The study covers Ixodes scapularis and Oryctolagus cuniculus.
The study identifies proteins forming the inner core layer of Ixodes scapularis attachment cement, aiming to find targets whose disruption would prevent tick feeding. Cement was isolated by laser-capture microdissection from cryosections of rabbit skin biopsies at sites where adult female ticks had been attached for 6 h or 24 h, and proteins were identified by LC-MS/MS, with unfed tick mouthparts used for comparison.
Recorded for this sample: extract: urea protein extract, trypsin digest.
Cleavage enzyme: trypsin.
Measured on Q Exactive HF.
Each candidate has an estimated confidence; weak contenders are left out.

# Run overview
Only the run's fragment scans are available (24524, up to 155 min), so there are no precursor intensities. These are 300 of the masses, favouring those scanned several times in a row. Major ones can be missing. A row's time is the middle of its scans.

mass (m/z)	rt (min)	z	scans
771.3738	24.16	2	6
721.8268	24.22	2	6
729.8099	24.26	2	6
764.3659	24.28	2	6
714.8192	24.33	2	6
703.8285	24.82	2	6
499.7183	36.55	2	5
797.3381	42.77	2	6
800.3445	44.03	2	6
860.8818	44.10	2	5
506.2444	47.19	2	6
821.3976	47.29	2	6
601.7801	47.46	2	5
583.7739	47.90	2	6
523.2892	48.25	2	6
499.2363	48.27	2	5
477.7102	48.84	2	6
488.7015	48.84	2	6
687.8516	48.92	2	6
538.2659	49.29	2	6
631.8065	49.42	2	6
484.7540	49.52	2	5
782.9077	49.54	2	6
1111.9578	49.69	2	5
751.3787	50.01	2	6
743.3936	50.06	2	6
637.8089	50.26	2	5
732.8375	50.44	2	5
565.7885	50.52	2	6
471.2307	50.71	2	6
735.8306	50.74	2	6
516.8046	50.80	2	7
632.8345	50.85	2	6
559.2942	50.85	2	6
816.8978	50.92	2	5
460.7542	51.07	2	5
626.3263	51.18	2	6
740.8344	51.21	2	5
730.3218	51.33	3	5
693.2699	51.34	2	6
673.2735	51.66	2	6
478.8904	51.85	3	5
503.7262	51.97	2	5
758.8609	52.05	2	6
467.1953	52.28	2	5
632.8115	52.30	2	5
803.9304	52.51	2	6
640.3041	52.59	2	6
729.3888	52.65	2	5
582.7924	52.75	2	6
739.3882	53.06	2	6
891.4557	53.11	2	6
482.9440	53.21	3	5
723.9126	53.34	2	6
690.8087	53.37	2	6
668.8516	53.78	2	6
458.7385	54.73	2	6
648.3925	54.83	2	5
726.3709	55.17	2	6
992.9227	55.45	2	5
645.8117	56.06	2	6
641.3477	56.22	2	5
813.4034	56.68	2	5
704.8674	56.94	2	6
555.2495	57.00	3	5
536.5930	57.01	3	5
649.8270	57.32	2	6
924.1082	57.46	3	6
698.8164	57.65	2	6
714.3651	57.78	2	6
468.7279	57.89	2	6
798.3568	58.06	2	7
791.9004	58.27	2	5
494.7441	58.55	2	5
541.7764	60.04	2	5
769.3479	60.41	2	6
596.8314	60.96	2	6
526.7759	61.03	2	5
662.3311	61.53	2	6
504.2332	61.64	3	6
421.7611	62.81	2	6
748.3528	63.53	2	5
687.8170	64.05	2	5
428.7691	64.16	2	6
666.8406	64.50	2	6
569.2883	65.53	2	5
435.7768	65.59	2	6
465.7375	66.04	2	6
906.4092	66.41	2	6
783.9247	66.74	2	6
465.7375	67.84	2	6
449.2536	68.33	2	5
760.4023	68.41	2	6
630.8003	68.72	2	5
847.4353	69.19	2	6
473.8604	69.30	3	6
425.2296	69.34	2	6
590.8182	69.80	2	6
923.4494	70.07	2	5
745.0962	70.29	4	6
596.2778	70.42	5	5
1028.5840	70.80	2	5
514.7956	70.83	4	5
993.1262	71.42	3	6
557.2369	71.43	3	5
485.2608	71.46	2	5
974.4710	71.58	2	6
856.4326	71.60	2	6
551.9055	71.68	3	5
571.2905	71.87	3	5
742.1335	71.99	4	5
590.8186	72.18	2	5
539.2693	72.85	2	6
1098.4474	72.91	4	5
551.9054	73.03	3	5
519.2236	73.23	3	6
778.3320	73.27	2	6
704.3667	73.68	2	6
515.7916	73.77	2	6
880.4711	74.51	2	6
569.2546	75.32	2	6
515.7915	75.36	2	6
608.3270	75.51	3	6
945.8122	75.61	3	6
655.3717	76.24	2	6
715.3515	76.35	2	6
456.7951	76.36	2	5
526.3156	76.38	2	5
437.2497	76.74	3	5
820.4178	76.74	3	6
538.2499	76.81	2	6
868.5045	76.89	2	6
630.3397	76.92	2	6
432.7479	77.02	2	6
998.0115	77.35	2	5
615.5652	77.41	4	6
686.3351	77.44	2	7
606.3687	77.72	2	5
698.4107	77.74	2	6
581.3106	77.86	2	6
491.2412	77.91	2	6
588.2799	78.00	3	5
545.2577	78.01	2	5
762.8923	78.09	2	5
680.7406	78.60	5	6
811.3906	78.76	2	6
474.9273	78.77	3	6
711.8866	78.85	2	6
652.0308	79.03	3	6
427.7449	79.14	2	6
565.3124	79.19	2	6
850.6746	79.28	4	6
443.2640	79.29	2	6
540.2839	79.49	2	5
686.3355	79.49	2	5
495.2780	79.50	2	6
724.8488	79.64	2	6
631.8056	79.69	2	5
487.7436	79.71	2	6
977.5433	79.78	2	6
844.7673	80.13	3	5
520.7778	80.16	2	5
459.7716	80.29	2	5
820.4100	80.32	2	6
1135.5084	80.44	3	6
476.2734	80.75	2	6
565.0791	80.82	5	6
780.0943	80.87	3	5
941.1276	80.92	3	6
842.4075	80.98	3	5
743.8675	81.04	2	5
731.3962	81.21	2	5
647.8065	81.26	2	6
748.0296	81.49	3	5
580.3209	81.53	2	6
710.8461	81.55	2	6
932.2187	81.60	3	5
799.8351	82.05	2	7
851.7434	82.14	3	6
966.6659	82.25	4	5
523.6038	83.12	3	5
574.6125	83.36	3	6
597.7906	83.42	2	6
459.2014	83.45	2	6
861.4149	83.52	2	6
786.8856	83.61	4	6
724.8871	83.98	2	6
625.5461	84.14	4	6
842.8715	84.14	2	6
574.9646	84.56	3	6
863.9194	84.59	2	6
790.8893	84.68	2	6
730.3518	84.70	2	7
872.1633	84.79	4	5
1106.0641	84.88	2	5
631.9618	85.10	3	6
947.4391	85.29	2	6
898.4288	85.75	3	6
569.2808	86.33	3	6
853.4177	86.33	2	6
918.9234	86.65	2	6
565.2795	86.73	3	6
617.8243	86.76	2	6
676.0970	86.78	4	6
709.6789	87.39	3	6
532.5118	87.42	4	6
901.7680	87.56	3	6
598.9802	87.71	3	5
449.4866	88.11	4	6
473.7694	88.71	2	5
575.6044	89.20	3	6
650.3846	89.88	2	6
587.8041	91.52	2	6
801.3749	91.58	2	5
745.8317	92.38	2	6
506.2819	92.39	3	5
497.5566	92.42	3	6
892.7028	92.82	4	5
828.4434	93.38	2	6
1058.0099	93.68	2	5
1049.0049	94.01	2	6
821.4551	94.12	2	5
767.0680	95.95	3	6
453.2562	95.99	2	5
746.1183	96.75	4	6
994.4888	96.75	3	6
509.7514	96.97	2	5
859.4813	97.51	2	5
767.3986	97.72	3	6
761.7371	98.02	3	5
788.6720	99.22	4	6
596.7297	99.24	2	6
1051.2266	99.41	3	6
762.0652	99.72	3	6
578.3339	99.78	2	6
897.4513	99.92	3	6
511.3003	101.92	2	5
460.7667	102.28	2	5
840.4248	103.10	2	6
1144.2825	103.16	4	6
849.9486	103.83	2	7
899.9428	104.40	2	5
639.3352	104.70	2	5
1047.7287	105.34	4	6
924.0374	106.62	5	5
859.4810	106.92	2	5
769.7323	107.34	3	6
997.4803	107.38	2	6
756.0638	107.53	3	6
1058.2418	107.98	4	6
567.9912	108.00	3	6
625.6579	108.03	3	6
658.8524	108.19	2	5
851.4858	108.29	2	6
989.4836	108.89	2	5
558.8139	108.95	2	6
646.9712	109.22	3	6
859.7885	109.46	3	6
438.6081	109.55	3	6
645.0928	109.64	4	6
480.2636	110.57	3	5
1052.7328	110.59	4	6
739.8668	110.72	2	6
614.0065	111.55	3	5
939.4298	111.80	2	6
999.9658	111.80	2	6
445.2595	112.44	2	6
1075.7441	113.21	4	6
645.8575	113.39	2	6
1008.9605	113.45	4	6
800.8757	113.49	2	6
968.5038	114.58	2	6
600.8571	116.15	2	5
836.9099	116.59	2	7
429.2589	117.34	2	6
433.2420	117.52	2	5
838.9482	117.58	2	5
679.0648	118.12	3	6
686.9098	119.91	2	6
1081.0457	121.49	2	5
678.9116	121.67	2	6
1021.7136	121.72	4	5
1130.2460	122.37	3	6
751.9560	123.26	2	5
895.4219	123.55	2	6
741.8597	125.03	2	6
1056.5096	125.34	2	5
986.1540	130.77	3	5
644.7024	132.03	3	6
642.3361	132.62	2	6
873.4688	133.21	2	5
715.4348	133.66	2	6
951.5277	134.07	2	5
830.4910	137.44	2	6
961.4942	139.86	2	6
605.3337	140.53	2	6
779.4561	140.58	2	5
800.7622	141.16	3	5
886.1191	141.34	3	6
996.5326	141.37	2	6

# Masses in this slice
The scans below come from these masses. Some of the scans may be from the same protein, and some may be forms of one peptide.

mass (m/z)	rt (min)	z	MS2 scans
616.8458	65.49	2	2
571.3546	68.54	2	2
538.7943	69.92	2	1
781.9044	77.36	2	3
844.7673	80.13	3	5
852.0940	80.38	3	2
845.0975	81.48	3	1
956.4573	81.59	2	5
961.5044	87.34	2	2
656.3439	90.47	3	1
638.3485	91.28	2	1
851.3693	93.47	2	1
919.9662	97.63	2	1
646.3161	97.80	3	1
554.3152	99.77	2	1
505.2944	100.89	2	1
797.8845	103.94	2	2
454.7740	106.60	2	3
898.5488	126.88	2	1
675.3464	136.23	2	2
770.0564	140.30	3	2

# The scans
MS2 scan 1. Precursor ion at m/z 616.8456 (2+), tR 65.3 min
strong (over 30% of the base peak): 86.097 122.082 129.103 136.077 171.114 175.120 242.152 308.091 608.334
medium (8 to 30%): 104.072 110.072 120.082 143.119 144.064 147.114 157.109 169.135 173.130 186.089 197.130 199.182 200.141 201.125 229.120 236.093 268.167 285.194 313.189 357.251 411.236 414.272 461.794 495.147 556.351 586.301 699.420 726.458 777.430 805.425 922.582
Sequence: RFTESAIPGVR
Posterior probability: 90%
Source protein: Phospholipase A2 (A0A4D5RLQ1)
Peak assignments: 86.097 = Imm-L/I | 120.082 = Imm-F | 157.109 = y(1)-H2O | 175.120 = y(1) | 268.167 = IPG internal | 411.236 = y(4)-NH3 | 608.334 = prec-NH3^2 | 699.420 = y(7) | 777.430 = a(7) | 805.425 = b(7)

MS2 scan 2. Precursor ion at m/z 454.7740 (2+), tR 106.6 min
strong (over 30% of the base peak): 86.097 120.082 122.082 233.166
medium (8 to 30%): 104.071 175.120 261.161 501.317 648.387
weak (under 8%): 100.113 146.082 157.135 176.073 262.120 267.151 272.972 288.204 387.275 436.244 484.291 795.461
Sequence: LFFNVLR
Posterior probability: 85%
Other possibilities: IFFNVLR [15%]
Mass alone cannot separate the I and L versions.
Source protein: Phospholipase A2 (A0A4D5RLQ1)
Peak assignments under the best match: 86.097 = Imm-L/I | 120.082 = Imm-F | 175.120 = y(1) | 233.166 = a(2) | 261.161 = b(2) | 262.120 = FN internal | 288.204 = y(2) | 387.275 = y(3) | 484.291 = y(4)-NH3 | 501.317 = y(4) | 648.387 = y(5) | 795.461 = y(6)

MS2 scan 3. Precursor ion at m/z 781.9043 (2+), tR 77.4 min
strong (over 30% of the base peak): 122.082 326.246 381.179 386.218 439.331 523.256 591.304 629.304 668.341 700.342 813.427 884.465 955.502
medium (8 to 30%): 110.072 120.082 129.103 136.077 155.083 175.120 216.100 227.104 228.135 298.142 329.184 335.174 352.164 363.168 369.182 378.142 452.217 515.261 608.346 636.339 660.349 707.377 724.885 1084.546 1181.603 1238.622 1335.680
Sequence: PGPEAAIANEPNRAR
Posterior probability: 80%
Source protein: Cuticular protein, putative (IscW_ISCW017291, B7PA49), if the peptide is right
Peak assignments: 155.083 = b(2) | 175.120 = y(1) | 363.168 = b(4)-H2O | 381.179 = b(4) | 452.217 = b(5) | 523.256 = b(6) | 608.346 = a(7) | 636.339 = b(7) | 707.377 = b(8)

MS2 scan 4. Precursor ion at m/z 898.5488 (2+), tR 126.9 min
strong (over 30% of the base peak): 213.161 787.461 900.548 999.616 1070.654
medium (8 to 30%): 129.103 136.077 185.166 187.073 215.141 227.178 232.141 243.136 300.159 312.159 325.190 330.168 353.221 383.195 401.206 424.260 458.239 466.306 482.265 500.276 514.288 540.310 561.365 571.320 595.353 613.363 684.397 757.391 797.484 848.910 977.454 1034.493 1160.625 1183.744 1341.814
Sequence: VLIESALAVIPESLLTK
Posterior probability: 99%
Source protein: Phospholipase A2 (A0A4D5RLQ1)
Peak assignments: 129.103 = y(1)-H2O | 185.166 = a(2) | 213.161 = b(2) | 215.141 = LT internal | 227.178 = LI internal | 243.136 = IE internal | 312.159 = IES-H2O internal | 330.168 = IES internal | 540.310 = PESLL internal | 561.365 = y(5) | 595.353 = b(6)-H2O | 613.363 = b(6) | 787.461 = y(7) | 797.484 = b(8) | 900.548 = y(8) | 999.616 = y(9) | 1070.654 = y(10) | 1183.744 = y(11) | 1341.814 = y(13)
Probably co-isolated: DALTDLLEEFGTDDGAFKGELPEGR (3+), giving 187.073 = b(2) | 232.141 = y(2) | 300.159 = b(3) | 401.206 = b(4) | 458.239 = y(4) | 757.391 = y(7)

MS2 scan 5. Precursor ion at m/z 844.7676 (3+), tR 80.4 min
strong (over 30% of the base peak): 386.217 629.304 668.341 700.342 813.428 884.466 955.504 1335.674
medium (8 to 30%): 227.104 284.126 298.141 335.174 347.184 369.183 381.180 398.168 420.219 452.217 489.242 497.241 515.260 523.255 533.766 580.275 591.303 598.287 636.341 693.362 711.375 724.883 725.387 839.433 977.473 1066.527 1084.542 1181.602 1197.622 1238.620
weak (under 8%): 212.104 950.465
Sequence: NPADVTIQSSALPGPEAAIANEPNR
Posterior probability: 99%
Source protein: Cuticular protein, putative (IscW_ISCW017291, B7PA49)
Peak assignments: 212.104 = b(2) | 227.104 = PE internal | 284.126 = PAD internal | 298.141 = PEA internal | 381.180 = PGPE internal | 386.217 = y(3) | 398.168 = b(4) | 452.217 = PGPEA internal | 497.241 = b(5) | 515.260 = y(4) | 523.255 = PGPEAA internal | 533.766 = y(10)-H2O^2 | 580.275 = b(6)-H2O | 591.303 = y(11)^2 | 598.287 = b(6) | 629.304 = y(5) | 668.341 = y(13)^2 | 693.362 = b(7)-H2O | 700.342 = y(6) | 711.375 = b(7) | 724.883 = y(14)^2 | 725.387 = y(14)^2 iso1 | 813.428 = y(7) | 839.433 = b(8) | 884.466 = y(8) | 955.504 = y(9) | 1066.527 = b(11)-H2O | 1084.542 = b(11) | 1181.602 = y(11) | 1197.622 = b(12) | 1238.620 = y(12) | 1335.674 = y(13)

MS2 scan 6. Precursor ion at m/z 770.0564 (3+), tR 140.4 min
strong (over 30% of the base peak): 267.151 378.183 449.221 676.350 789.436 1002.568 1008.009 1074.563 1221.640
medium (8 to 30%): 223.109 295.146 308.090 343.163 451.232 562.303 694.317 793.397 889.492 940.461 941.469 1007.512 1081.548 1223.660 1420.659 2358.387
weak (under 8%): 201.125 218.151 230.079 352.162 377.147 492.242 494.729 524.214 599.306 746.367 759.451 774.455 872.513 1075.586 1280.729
Sequence: FFNDIVDHVFGEVLNLAC[Carbamidomethyl]AK
Posterior probability: 99%
Source protein: Secreted salivary gland peptide, putative (8041213, B7QH82)
Peak assignments: 201.125 = y(2)-NH3 | 218.151 = y(2) | 230.079 = ND internal | 267.151 = a(2) | 295.146 = b(2) | 343.163 = NDI internal | 352.162 = VDH internal | 377.147 = FND internal | 378.183 = y(3) | 449.221 = y(4) | 451.232 = VDHV internal | 494.729 = b(8)^2 | 524.214 = b(4) | 562.303 = y(5) | 676.350 = y(6) | 789.436 = y(7) | 941.469 = y(17)-H2O^2 | 1007.512 = y(18)^2 | 1008.009 = y(18)^2 iso1 | 1074.563 = y(10) | 1221.640 = y(11) | 1420.659 = b(12)

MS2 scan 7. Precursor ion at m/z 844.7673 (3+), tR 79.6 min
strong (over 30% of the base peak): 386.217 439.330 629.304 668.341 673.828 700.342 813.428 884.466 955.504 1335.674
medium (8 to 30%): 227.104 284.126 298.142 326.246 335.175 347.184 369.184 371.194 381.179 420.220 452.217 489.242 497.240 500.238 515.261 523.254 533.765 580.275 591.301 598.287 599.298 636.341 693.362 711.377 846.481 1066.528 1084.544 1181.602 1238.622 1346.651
Same precursor as scan 5. Shared peaks include scan 5's y(7), y(8), y(9), y(11), y(11)^2, y(12), y(13) and y(13)^2.
Sequence: NPADVTIQSSALPGPEAAIANEPNR
Posterior probability: 99%
Source protein: Cuticular protein, putative (IscW_ISCW017291, B7PA49)
Peak assignments: 227.104 = PE internal | 284.126 = PAD internal | 298.142 = PEA internal | 381.179 = PGPE internal | 386.217 = y(3) | 452.217 = PGPEA internal | 497.240 = b(5) | 515.261 = y(4) | 523.254 = PGPEAA internal | 580.275 = b(6)-H2O | 591.301 = y(11)^2 | 598.287 = b(6) | 629.304 = y(5) | 668.341 = y(13)^2 | 693.362 = b(7)-H2O | 700.342 = y(6) | 711.377 = b(7) | 813.428 = y(7) | 884.466 = y(8) | 955.504 = y(9) | 1066.528 = b(11)-H2O | 1084.544 = b(11) | 1181.602 = y(11) | 1238.622 = y(12) | 1335.674 = y(13)

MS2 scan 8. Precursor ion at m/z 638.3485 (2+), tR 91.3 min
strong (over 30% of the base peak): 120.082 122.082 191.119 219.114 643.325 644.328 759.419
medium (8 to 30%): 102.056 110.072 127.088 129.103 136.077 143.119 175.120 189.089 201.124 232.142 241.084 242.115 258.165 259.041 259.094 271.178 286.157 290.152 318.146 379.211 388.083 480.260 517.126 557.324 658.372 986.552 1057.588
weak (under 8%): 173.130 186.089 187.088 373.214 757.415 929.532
Sequence: FAAGGITTPWVR
Posterior probability: 99%
Source protein: acylphosphatase (8036179, B7Q5G1)
Peak assignments: 120.082 = Imm-F | 175.120 = y(1) | 186.089 = AGG internal | 191.119 = a(2) | 219.114 = b(2) | 286.157 = WV internal | 290.152 = b(3) | 373.214 = GITT internal | 557.324 = y(4) | 658.372 = y(5) | 759.419 = y(6) | 929.532 = y(8) | 986.552 = y(9) | 1057.588 = y(10)

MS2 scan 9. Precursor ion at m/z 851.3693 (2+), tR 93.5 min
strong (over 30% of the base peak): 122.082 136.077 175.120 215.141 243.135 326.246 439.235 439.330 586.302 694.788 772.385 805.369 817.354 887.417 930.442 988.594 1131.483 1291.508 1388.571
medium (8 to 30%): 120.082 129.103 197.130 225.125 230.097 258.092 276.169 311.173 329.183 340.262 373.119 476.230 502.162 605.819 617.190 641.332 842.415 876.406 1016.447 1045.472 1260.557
Sequence: ELAPC[Carbamidomethyl]DEDWFYTR
Posterior probability: 99%
Source protein: Ribosomal protein S19 (8034225, Q4PM30)
Peak assignments: 120.082 = Imm-F | 136.077 = Imm-Y | 175.120 = y(1) | 215.141 = a(2) | 225.125 = b(2)-H2O | 230.097 = PC[Carbamidomethyl]-CO internal | 243.135 = b(2) | 258.092 = PC[Carbamidomethyl] internal | 276.169 = y(2) | 373.119 = PC[Carbamidomethyl]D internal | 439.235 = y(3) | 502.162 = PC[Carbamidomethyl]DE internal | 586.302 = y(4) | 617.190 = PC[Carbamidomethyl]DED internal | 694.788 = y(10)^2 | 772.385 = y(5) | 887.417 = y(6) | 1016.447 = y(7) | 1131.483 = y(8) | 1291.508 = y(9) | 1388.571 = y(10)
Probably co-isolated: QSLLSQDLPEDWDR (2+), giving 329.183 = b(3) | 476.230 = y(3) | 817.354 = y(6) | 930.442 = y(7) | 1045.472 = y(8) | 1260.557 = y(10)

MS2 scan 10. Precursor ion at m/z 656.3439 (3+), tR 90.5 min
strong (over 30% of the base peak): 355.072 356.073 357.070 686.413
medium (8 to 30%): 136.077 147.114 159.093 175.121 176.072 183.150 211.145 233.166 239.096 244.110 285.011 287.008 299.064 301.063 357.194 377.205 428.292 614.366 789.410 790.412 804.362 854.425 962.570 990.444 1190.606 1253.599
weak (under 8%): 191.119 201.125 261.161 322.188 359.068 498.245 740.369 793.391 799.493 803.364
Sequence: KC[Carbamidomethyl]VNNNQFYIPLVTEK
Posterior probability: 90%
Source protein: Phospholipase A2 (A0A4D5RLQ1)
Peak assignments: 136.077 = Imm-Y | 147.114 = y(1) | 377.205 = y(3) | 686.413 = y(6) | 790.412 = y(13)^2 | 799.493 = y(7) | 962.570 = y(8)

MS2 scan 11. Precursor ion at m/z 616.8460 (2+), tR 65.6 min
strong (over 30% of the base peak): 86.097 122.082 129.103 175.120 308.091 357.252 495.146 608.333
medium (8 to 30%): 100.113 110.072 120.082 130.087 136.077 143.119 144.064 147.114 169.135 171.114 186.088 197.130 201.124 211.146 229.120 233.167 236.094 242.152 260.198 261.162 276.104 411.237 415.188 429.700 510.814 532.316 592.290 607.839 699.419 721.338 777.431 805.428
The same precursor as scan 1 and at about the same time. Recurring here: that scan's b(7), y(1) and y(7).
Sequence: RFTESAIPGVR
Posterior probability: 90%
Source protein: Phospholipase A2 (A0A4D5RLQ1)
Peak assignments: 86.097 = Imm-L/I | 120.082 = Imm-F | 175.120 = y(1) | 411.237 = y(4)-NH3 | 607.839 = prec-H2O^2 | 608.333 = prec-NH3^2 | 699.419 = y(7) | 805.428 = b(7)

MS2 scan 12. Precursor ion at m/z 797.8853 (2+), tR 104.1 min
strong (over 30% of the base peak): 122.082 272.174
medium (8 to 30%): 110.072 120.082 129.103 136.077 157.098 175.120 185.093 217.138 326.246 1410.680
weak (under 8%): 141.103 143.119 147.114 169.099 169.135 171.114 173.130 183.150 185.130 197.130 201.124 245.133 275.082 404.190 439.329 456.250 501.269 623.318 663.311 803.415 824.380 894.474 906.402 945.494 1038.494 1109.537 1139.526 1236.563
Sequence: SPPGFAFVEFEDPR
Posterior probability: 99%
Source protein: RSZp22 protein, putative (IscW_ISCW006562, B7PPR4)
Peak assignments: 120.082 = Imm-F | 157.098 = a(2) | 175.120 = y(1) | 185.093 = b(2) | 272.174 = y(2) | 663.311 = y(5) | 803.415 = b(8) | 1038.494 = y(8) | 1109.537 = y(9) | 1410.680 = y(12)

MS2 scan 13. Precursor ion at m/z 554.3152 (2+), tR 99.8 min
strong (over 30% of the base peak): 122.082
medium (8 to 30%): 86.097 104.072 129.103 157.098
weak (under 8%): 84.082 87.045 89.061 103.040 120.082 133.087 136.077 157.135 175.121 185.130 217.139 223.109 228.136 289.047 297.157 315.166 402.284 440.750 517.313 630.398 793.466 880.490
Sequence: not identified

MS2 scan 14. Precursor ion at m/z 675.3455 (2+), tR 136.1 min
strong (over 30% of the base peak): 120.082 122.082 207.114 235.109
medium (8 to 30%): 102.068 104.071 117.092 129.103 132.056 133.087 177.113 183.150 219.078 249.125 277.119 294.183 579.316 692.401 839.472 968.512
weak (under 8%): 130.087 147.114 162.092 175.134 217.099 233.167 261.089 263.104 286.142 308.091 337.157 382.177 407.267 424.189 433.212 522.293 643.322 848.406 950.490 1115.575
Sequence: SFFEFIGDIFK
Posterior probability: 99%
Source protein: Phospholipase A2 (A0A4D5RLQ1)
Peak assignments: 120.082 = Imm-F | 129.103 = y(1)-H2O | 130.087 = y(1)-NH3 | 147.114 = y(1) | 207.114 = a(2) | 217.099 = b(2)-H2O | 235.109 = b(2) | 249.125 = FE-CO internal | 277.119 = FE internal | 286.142 = IGD internal | 294.183 = y(2) | 382.177 = b(3) | 407.267 = y(3) | 424.189 = FFE internal | 433.212 = FIGD internal | 522.293 = y(4) | 579.316 = y(5) | 692.401 = y(6) | 839.472 = y(7) | 950.490 = y(8)-H2O | 968.512 = y(8) | 1115.575 = y(9)

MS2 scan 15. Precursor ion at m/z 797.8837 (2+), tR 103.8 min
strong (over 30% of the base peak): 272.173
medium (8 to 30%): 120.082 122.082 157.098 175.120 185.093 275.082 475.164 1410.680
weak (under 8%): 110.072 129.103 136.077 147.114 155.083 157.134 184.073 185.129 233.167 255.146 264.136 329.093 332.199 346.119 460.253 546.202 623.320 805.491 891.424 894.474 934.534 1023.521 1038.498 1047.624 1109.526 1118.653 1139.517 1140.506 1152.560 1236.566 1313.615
The same precursor as scan 12 and at about the same time. Shared peaks include that scan's b(2), y(1), y(2), y(8), y(9) and y(12).
Sequence: SPPGFAFVEFEDPR
Posterior probability: 99%
Source protein: RSZp22 protein, putative (IscW_ISCW006562, B7PPR4)
Peak assignments: 120.082 = Imm-F | 155.083 = PG internal | 157.098 = a(2) | 175.120 = y(1) | 185.093 = b(2) | 255.146 = y(2)-NH3 | 264.136 = b(3)-H2O | 272.173 = y(2) | 891.424 = y(7) | 1038.498 = y(8) | 1109.526 = y(9) | 1313.615 = y(11) | 1410.680 = y(12)

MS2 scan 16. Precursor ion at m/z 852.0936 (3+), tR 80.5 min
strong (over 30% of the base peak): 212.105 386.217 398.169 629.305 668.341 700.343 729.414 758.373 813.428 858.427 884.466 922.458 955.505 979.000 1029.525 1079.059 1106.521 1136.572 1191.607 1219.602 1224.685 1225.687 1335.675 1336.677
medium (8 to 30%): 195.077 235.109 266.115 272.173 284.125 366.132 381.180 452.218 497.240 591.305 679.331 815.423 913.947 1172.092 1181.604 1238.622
Sequence: unidentified

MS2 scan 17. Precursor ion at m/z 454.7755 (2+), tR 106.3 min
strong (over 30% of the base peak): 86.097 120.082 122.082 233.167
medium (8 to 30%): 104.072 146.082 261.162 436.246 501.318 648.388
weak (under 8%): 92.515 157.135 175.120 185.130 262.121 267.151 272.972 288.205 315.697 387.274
The same precursor as scan 2 and at about the same time. The peaks in common include that scan's b(2), y(1), y(2), y(3), y(4) and y(5).
Sequence: LFFNVLR
Posterior probability: 85%
Other possibilities: IFFNVLR [15%]
Mass alone cannot separate the I and L versions.
Source protein: Phospholipase A2 (A0A4D5RLQ1)
Peak assignments under the best match: 86.097 = Imm-L/I | 120.082 = Imm-F | 175.120 = y(1) | 233.167 = a(2) | 261.162 = b(2) | 262.121 = FN internal | 288.205 = y(2) | 387.274 = y(3) | 501.318 = y(4) | 648.388 = y(5)

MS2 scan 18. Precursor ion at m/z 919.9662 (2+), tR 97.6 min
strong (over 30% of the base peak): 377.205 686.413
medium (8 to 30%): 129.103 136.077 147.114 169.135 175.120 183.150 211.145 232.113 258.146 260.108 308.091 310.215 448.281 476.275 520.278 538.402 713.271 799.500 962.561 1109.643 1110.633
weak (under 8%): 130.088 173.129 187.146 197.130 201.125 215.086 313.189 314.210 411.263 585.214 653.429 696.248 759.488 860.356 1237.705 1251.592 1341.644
Against scan 10, this peptide measures about 128.09 Da lighter. The peaks in common include that scan's y(1), y(3), y(6), y(7) and y(8).
Sequence: C[Carbamidomethyl]VNNNQFYIPLVTEK
Posterior probability: 99%
Source protein: Phospholipase A2 (A0A4D5RLQ1)
Peak assignments: 129.103 = y(1)-H2O | 130.088 = y(1)-NH3 | 136.077 = Imm-Y | 147.114 = y(1) | 173.129 = VT-CO internal | 183.150 = IP-CO internal | 201.125 = VT internal | 211.145 = IP internal | 232.113 = a(2) | 258.146 = y(2)-H2O | 260.108 = b(2) | 310.215 = PLV internal | 314.210 = LVT internal | 377.205 = y(3) | 411.263 = PLVT internal | 476.275 = y(4) | 585.214 = b(5)-NH3 | 686.413 = y(6) | 713.271 = b(6)-NH3 | 799.500 = y(7) | 962.561 = y(8) | 1109.643 = y(9) | 1237.705 = y(10)

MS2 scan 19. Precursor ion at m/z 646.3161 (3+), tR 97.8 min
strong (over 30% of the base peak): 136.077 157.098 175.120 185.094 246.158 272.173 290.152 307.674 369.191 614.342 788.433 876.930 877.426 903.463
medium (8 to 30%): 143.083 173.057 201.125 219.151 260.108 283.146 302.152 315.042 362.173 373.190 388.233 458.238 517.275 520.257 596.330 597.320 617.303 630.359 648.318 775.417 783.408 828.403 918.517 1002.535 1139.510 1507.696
Against scan 12, this peptide measures about 342.17 Da heavier. The peaks in common include scan 12's b(2) and y(1). Shifted by that mass: that scan's y(2) to 614.342 (y(5) here).
Sequence: SPPGFAFVEFEDPRDAR
Posterior probability: 90%
Source protein: RSZp22 protein, putative (IscW_ISCW006562, B7PPR4)
Peak assignments: 157.098 = a(2) | 175.120 = y(1) | 185.094 = b(2) | 246.158 = y(2) | 302.152 = PGF internal | 307.674 = y(5)^2 | 369.191 = DPR internal | 373.190 = PGFA internal | 520.257 = PGFAF internal | 596.330 = y(5)-H2O | 597.320 = y(5)-NH3 | 614.342 = y(5) | 617.303 = y(10)^2 | 828.403 = y(14)^2 | 876.930 = y(15)^2 | 877.426 = y(15)^2 iso1

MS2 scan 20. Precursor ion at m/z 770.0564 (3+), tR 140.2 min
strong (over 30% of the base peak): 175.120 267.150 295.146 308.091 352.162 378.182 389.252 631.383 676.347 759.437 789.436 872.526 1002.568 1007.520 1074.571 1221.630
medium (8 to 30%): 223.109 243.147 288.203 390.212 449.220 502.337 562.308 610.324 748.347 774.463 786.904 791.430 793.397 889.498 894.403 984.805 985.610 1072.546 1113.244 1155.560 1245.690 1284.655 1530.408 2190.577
The same precursor as scan 6 and at about the same time. Shared peaks include that scan's y(3), y(4), y(5), y(6), y(7), y(10), y(11) and y(18)^2.
Sequence: FFNDIVDHVFGEVLNLAC[Carbamidomethyl]AK
Posterior probability: 90%
Source protein: Secreted salivary gland peptide, putative (8041213, B7QH82)
Peak assignments: 267.150 = a(2) | 295.146 = b(2) | 352.162 = VDH internal | 378.182 = y(3) | 449.220 = y(4) | 562.308 = y(5) | 676.347 = y(6) | 786.904 = y(14)^2 | 789.436 = y(7) | 1007.520 = y(18)^2 | 1072.546 = y(19)-NH3^2 | 1074.571 = y(10) | 1221.630 = y(11)

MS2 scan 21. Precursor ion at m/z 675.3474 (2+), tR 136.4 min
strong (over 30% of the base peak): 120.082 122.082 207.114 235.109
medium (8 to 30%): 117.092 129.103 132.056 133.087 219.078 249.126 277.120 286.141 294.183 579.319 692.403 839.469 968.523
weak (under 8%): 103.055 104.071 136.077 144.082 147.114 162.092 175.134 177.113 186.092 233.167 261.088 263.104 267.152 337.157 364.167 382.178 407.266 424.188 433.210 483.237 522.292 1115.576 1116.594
Same precursor as scan 14 and at about the same time. Shared peaks include scan 14's y(2), y(3), y(4), y(5), y(6), y(7), y(8) and y(9).
Sequence: SFFEFIGDIFK
Posterior probability: 99%
Source protein: Phospholipase A2 (A0A4D5RLQ1)
Peak assignments: 120.082 = Imm-F | 129.103 = y(1)-H2O | 147.114 = y(1) | 207.114 = a(2) | 235.109 = b(2) | 249.126 = FE-CO internal | 277.120 = FE internal | 286.141 = IGD internal | 294.183 = y(2) | 364.167 = b(3)-H2O | 382.178 = b(3) | 407.266 = y(3) | 424.188 = FFE internal | 433.210 = FIGD internal | 522.292 = y(4) | 579.319 = y(5) | 692.403 = y(6) | 839.469 = y(7) | 968.523 = y(8) | 1115.576 = y(9)

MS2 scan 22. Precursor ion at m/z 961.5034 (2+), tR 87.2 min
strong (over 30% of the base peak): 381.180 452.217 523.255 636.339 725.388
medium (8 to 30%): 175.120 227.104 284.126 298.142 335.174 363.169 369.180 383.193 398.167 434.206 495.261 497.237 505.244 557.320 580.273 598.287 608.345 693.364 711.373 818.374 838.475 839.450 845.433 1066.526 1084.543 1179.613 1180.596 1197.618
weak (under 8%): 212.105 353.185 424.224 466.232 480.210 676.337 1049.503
Compared with scan 7, this peptide measures about 610.29 Da lighter. The peaks in common include scan 7's b(5), b(6), b(7) and b(11). Shifted by that mass: scan 7's y(13) to 725.388 (y(8) here).
Sequence: NPADVTIQSSALPGPEAAIA
Posterior probability: 90%
Source protein: Cuticular protein, putative (IscW_ISCW017291, B7PA49)
Peak assignments: 212.105 = b(2) | 284.126 = PAD internal | 298.142 = PEA internal | 369.180 = PEAA internal | 381.180 = PGPE internal | 383.193 = PADV internal | 398.167 = b(4) | 452.217 = PGPEA internal | 480.210 = b(5)-NH3 | 497.237 = b(5) | 523.255 = PGPEAA internal | 580.273 = b(6)-H2O | 598.287 = b(6) | 693.364 = b(7)-H2O | 711.373 = b(7) | 725.388 = y(8) | 838.475 = y(9) | 1066.526 = b(11)-H2O | 1084.543 = b(11) | 1179.613 = b(12)-H2O | 1180.596 = b(12)-NH3 | 1197.618 = b(12)

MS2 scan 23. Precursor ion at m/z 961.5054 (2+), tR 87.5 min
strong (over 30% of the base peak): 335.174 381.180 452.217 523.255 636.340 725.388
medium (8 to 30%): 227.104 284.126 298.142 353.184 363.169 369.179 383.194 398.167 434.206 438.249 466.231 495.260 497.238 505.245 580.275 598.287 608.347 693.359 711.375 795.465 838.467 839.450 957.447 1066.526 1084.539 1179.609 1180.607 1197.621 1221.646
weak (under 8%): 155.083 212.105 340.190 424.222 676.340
Same precursor as scan 22 and at about the same time. Recurring here: scan 22's b(4), b(5), b(6), b(7), b(11), b(12), y(8) and y(9).
Sequence: NPADVTIQSSALPGPEAAIA
Posterior probability: 90%
Source protein: Cuticular protein, putative (IscW_ISCW017291, B7PA49)
Peak assignments: 212.105 = b(2) | 284.126 = PAD internal | 298.142 = PEA internal | 369.179 = PEAA internal | 381.180 = PGPE internal | 383.194 = PADV internal | 398.167 = b(4) | 452.217 = PGPEA internal | 497.238 = b(5) | 523.255 = PGPEAA internal | 580.275 = b(6)-H2O | 598.287 = b(6) | 693.359 = b(7)-H2O | 711.375 = b(7) | 725.388 = y(8) | 838.467 = y(9) | 1066.526 = b(11)-H2O | 1084.539 = b(11) | 1179.609 = b(12)-H2O | 1180.607 = b(12)-NH3 | 1197.621 = b(12)

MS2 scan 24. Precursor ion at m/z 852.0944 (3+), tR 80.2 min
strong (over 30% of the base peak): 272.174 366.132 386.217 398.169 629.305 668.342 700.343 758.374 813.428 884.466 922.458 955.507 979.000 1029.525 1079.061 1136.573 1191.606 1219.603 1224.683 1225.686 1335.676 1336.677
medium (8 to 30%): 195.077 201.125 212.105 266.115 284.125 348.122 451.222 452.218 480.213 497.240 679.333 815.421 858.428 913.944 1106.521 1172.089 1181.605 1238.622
Sequence: unassigned

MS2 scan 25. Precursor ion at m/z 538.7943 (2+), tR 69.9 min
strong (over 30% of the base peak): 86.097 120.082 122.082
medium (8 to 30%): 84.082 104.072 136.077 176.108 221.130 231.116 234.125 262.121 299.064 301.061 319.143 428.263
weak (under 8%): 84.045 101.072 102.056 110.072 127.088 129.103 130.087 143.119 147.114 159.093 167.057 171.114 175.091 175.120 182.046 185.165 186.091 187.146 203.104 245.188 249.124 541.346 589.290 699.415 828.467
Sequence: FTESAIPGVR
Posterior probability: 99%
Source protein: Phospholipase A2 (A0A4D5RLQ1)
Peak assignments: 84.045 = Imm-E-H2O | 86.097 = Imm-L/I | 102.056 = Imm-E | 120.082 = Imm-F | 175.120 = y(1) | 221.130 = a(2) | 231.116 = b(2)-H2O | 249.124 = b(2) | 428.263 = y(4) | 541.346 = y(5) | 699.415 = y(7) | 828.467 = y(8)

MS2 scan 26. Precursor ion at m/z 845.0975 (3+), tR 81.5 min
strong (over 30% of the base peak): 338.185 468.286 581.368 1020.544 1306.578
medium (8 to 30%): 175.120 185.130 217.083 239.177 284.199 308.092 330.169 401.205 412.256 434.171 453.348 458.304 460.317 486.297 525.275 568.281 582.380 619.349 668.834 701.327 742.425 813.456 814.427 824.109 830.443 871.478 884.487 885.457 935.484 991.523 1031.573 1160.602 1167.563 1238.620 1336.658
Sequence: NPADVTIQSSALPGPEAAIANEPN[Deamidated]R
Posterior probability: 40%
Other possibilities: NPADVTIQSSALPGPEAAIAN[Deamidated]EPNR [20%]
The site of the modification is ambiguous.
Source protein: Cuticular protein, putative (IscW_ISCW017291, B7PA49), if the peptide is right
Peak assignments under the best match: 175.120 = y(1) | 668.834 = y(13)^2 | 701.327 = y(6) | 885.457 = y(8) | 1336.658 = y(13)

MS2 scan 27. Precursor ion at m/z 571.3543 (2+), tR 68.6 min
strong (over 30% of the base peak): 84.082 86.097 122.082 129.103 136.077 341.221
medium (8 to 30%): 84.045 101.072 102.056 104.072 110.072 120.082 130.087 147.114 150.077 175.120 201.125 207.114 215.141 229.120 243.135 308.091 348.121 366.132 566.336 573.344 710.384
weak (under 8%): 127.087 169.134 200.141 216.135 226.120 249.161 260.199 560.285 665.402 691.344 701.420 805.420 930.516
Sequence: KALQALEQLK
Posterior probability: 90%
Source protein: Ribosomal protein S19 (8034225, Q4PM30)
Peak assignments: 84.045 = Imm-E-H2O | 84.082 = Imm-K-NH3 | 86.097 = Imm-L/I | 101.072 = Imm-Q | 102.056 = Imm-E | 129.103 = y(1)-H2O | 130.087 = y(1)-NH3 | 147.114 = y(1) | 200.141 = b(2) | 260.199 = y(2) | 701.420 = y(6)

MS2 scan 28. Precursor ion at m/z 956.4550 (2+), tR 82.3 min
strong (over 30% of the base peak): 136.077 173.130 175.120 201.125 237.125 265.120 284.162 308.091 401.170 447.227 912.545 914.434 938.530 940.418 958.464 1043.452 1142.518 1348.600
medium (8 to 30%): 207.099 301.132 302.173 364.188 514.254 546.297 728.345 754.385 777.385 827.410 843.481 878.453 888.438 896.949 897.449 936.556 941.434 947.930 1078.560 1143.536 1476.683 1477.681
Sequence: TVTYVADETGFHADVVTS
Posterior probability: 75%
Source protein: Cuticular protein, putative (IscW_ISCW017291, B7PA49), if the peptide is right
Peak assignments: 136.077 = Imm-Y | 173.130 = a(2) | 201.125 = b(2) | 207.099 = y(2) | 284.162 = b(3)-H2O | 302.173 = b(3) | 364.188 = VTY internal | 447.227 = b(4)-H2O | 546.297 = b(5)-H2O | 914.434 = y(9)-H2O | 1348.600 = y(13)

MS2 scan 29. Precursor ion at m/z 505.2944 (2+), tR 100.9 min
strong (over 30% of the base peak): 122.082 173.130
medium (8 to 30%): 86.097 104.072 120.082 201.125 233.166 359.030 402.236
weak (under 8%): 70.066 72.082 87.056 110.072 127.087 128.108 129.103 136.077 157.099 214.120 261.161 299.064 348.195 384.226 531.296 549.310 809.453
Sequence: SLFIFPGTK
Posterior probability: 99%
Source protein: Phospholipase A2 (A0A4D5RLQ1)
Peak assignments: 70.066 = Imm-P | 86.097 = Imm-L/I | 120.082 = Imm-F | 129.103 = y(1)-H2O | 173.130 = a(2) | 201.125 = b(2) | 233.166 = LF-CO internal | 261.161 = LF internal | 348.195 = b(3) | 384.226 = y(4)-H2O | 402.236 = y(4) | 531.296 = y(5)-H2O | 549.310 = y(5) | 809.453 = y(7)

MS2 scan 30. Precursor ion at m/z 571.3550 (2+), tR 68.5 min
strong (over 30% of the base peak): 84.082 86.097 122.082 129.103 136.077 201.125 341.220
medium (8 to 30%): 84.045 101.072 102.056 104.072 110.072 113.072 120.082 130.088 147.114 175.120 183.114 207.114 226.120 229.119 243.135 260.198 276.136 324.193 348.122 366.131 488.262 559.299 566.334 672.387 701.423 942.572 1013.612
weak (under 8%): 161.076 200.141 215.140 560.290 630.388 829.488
The same precursor as scan 27 and at about the same time. Recurring here: scan 27's b(2), y(1), y(2) and y(6).
Sequence: KALQALEQLK
Posterior probability: 99%
Source protein: Ribosomal protein S19 (8034225, Q4PM30)
Peak assignments: 84.045 = Imm-E-H2O | 84.082 = Imm-K-NH3 | 86.097 = Imm-L/I | 101.072 = Imm-Q | 102.056 = Imm-E | 129.103 = y(1)-H2O | 130.088 = y(1)-NH3 | 147.114 = y(1) | 183.114 = b(2)-NH3 | 200.141 = b(2) | 260.198 = y(2) | 630.388 = y(5) | 701.423 = y(6) | 829.488 = y(7) | 942.572 = y(8) | 1013.612 = y(9)

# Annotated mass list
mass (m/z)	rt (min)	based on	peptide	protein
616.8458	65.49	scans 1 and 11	RFTESAIPGVR	Phospholipase A2 (A0A4D5RLQ1)
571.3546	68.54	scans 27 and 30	KALQALEQLK	Ribosomal protein S19 (Q4PM30)
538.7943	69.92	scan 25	FTESAIPGVR	Phospholipase A2 (A0A4D5RLQ1)
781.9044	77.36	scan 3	PGPEAAIANEPNRAR (uncertain)	Cuticular protein, putative (B7PA49), if the peptide is right
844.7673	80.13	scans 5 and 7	NPADVTIQSSALPGPEAAIANEPNR	Cuticular protein, putative (B7PA49)
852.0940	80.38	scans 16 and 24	unknown	-
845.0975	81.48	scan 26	NPADVTIQSSALPGPEAAIANEPN[Deamidated]R (only a guess)	Cuticular protein, putative (B7PA49), if the peptide is right
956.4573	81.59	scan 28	TVTYVADETGFHADVVTS (uncertain)	Cuticular protein, putative (B7PA49), if the peptide is right
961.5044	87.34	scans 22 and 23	NPADVTIQSSALPGPEAAIA	Cuticular protein, putative (B7PA49)
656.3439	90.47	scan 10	KC[Carbamidomethyl]VNNNQFYIPLVTEK	Phospholipase A2 (A0A4D5RLQ1)
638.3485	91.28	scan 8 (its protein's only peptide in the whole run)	FAAGGITTPWVR	acylphosphatase (B7Q5G1) (rests on one peptide)
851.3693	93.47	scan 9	ELAPC[Carbamidomethyl]DEDWFYTR	Ribosomal protein S19 (Q4PM30)
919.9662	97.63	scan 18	C[Carbamidomethyl]VNNNQFYIPLVTEK	Phospholipase A2 (A0A4D5RLQ1)
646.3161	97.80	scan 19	SPPGFAFVEFEDPRDAR	RSZp22 protein, putative (B7PPR4)
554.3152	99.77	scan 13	unknown	-
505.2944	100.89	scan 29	SLFIFPGTK	Phospholipase A2 (A0A4D5RLQ1)
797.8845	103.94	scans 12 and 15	SPPGFAFVEFEDPR	RSZp22 protein, putative (B7PPR4)
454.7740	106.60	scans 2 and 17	LFFNVLR	Phospholipase A2 (A0A4D5RLQ1)
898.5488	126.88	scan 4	VLIESALAVIPESLLTK	Phospholipase A2 (A0A4D5RLQ1)
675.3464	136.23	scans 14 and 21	SFFEFIGDIFK	Phospholipase A2 (A0A4D5RLQ1)
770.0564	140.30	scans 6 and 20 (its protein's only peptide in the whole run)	FFNDIVDHVFGEVLNLAC[Carbamidomethyl]AK	Secreted salivary gland peptide, putative (B7QH82) (rests on one peptide)

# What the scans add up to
- Scans 1, 2, 4, 10, 11, 14, 17, 18, 21, 25 and 29: 8 peptides of Phospholipase A2 (A0A4D5RLQ1). These scans cover residues 73-83, 118-134, 161-180, 258-264 and 275-290 of its 417 residues.
- Scans 5, 7, 22 and 23: 2 peptides of Cuticular protein, putative (IscW_ISCW017291, B7PA49). These scans cover residues 85-109 of its 112 residues. Scans 3, 26 and 28 may belong here too.
- Scans 9, 27 and 30: 2 peptides of Ribosomal protein S19 (8034225, Q4PM30). These scans cover residues 44-56 and 102-111 of its 150 residues.
- Scans 12, 15 and 19: 2 peptides of RSZp22 protein, putative (IscW_ISCW006562, B7PPR4). These scans cover residues 46-62 of its 199 residues.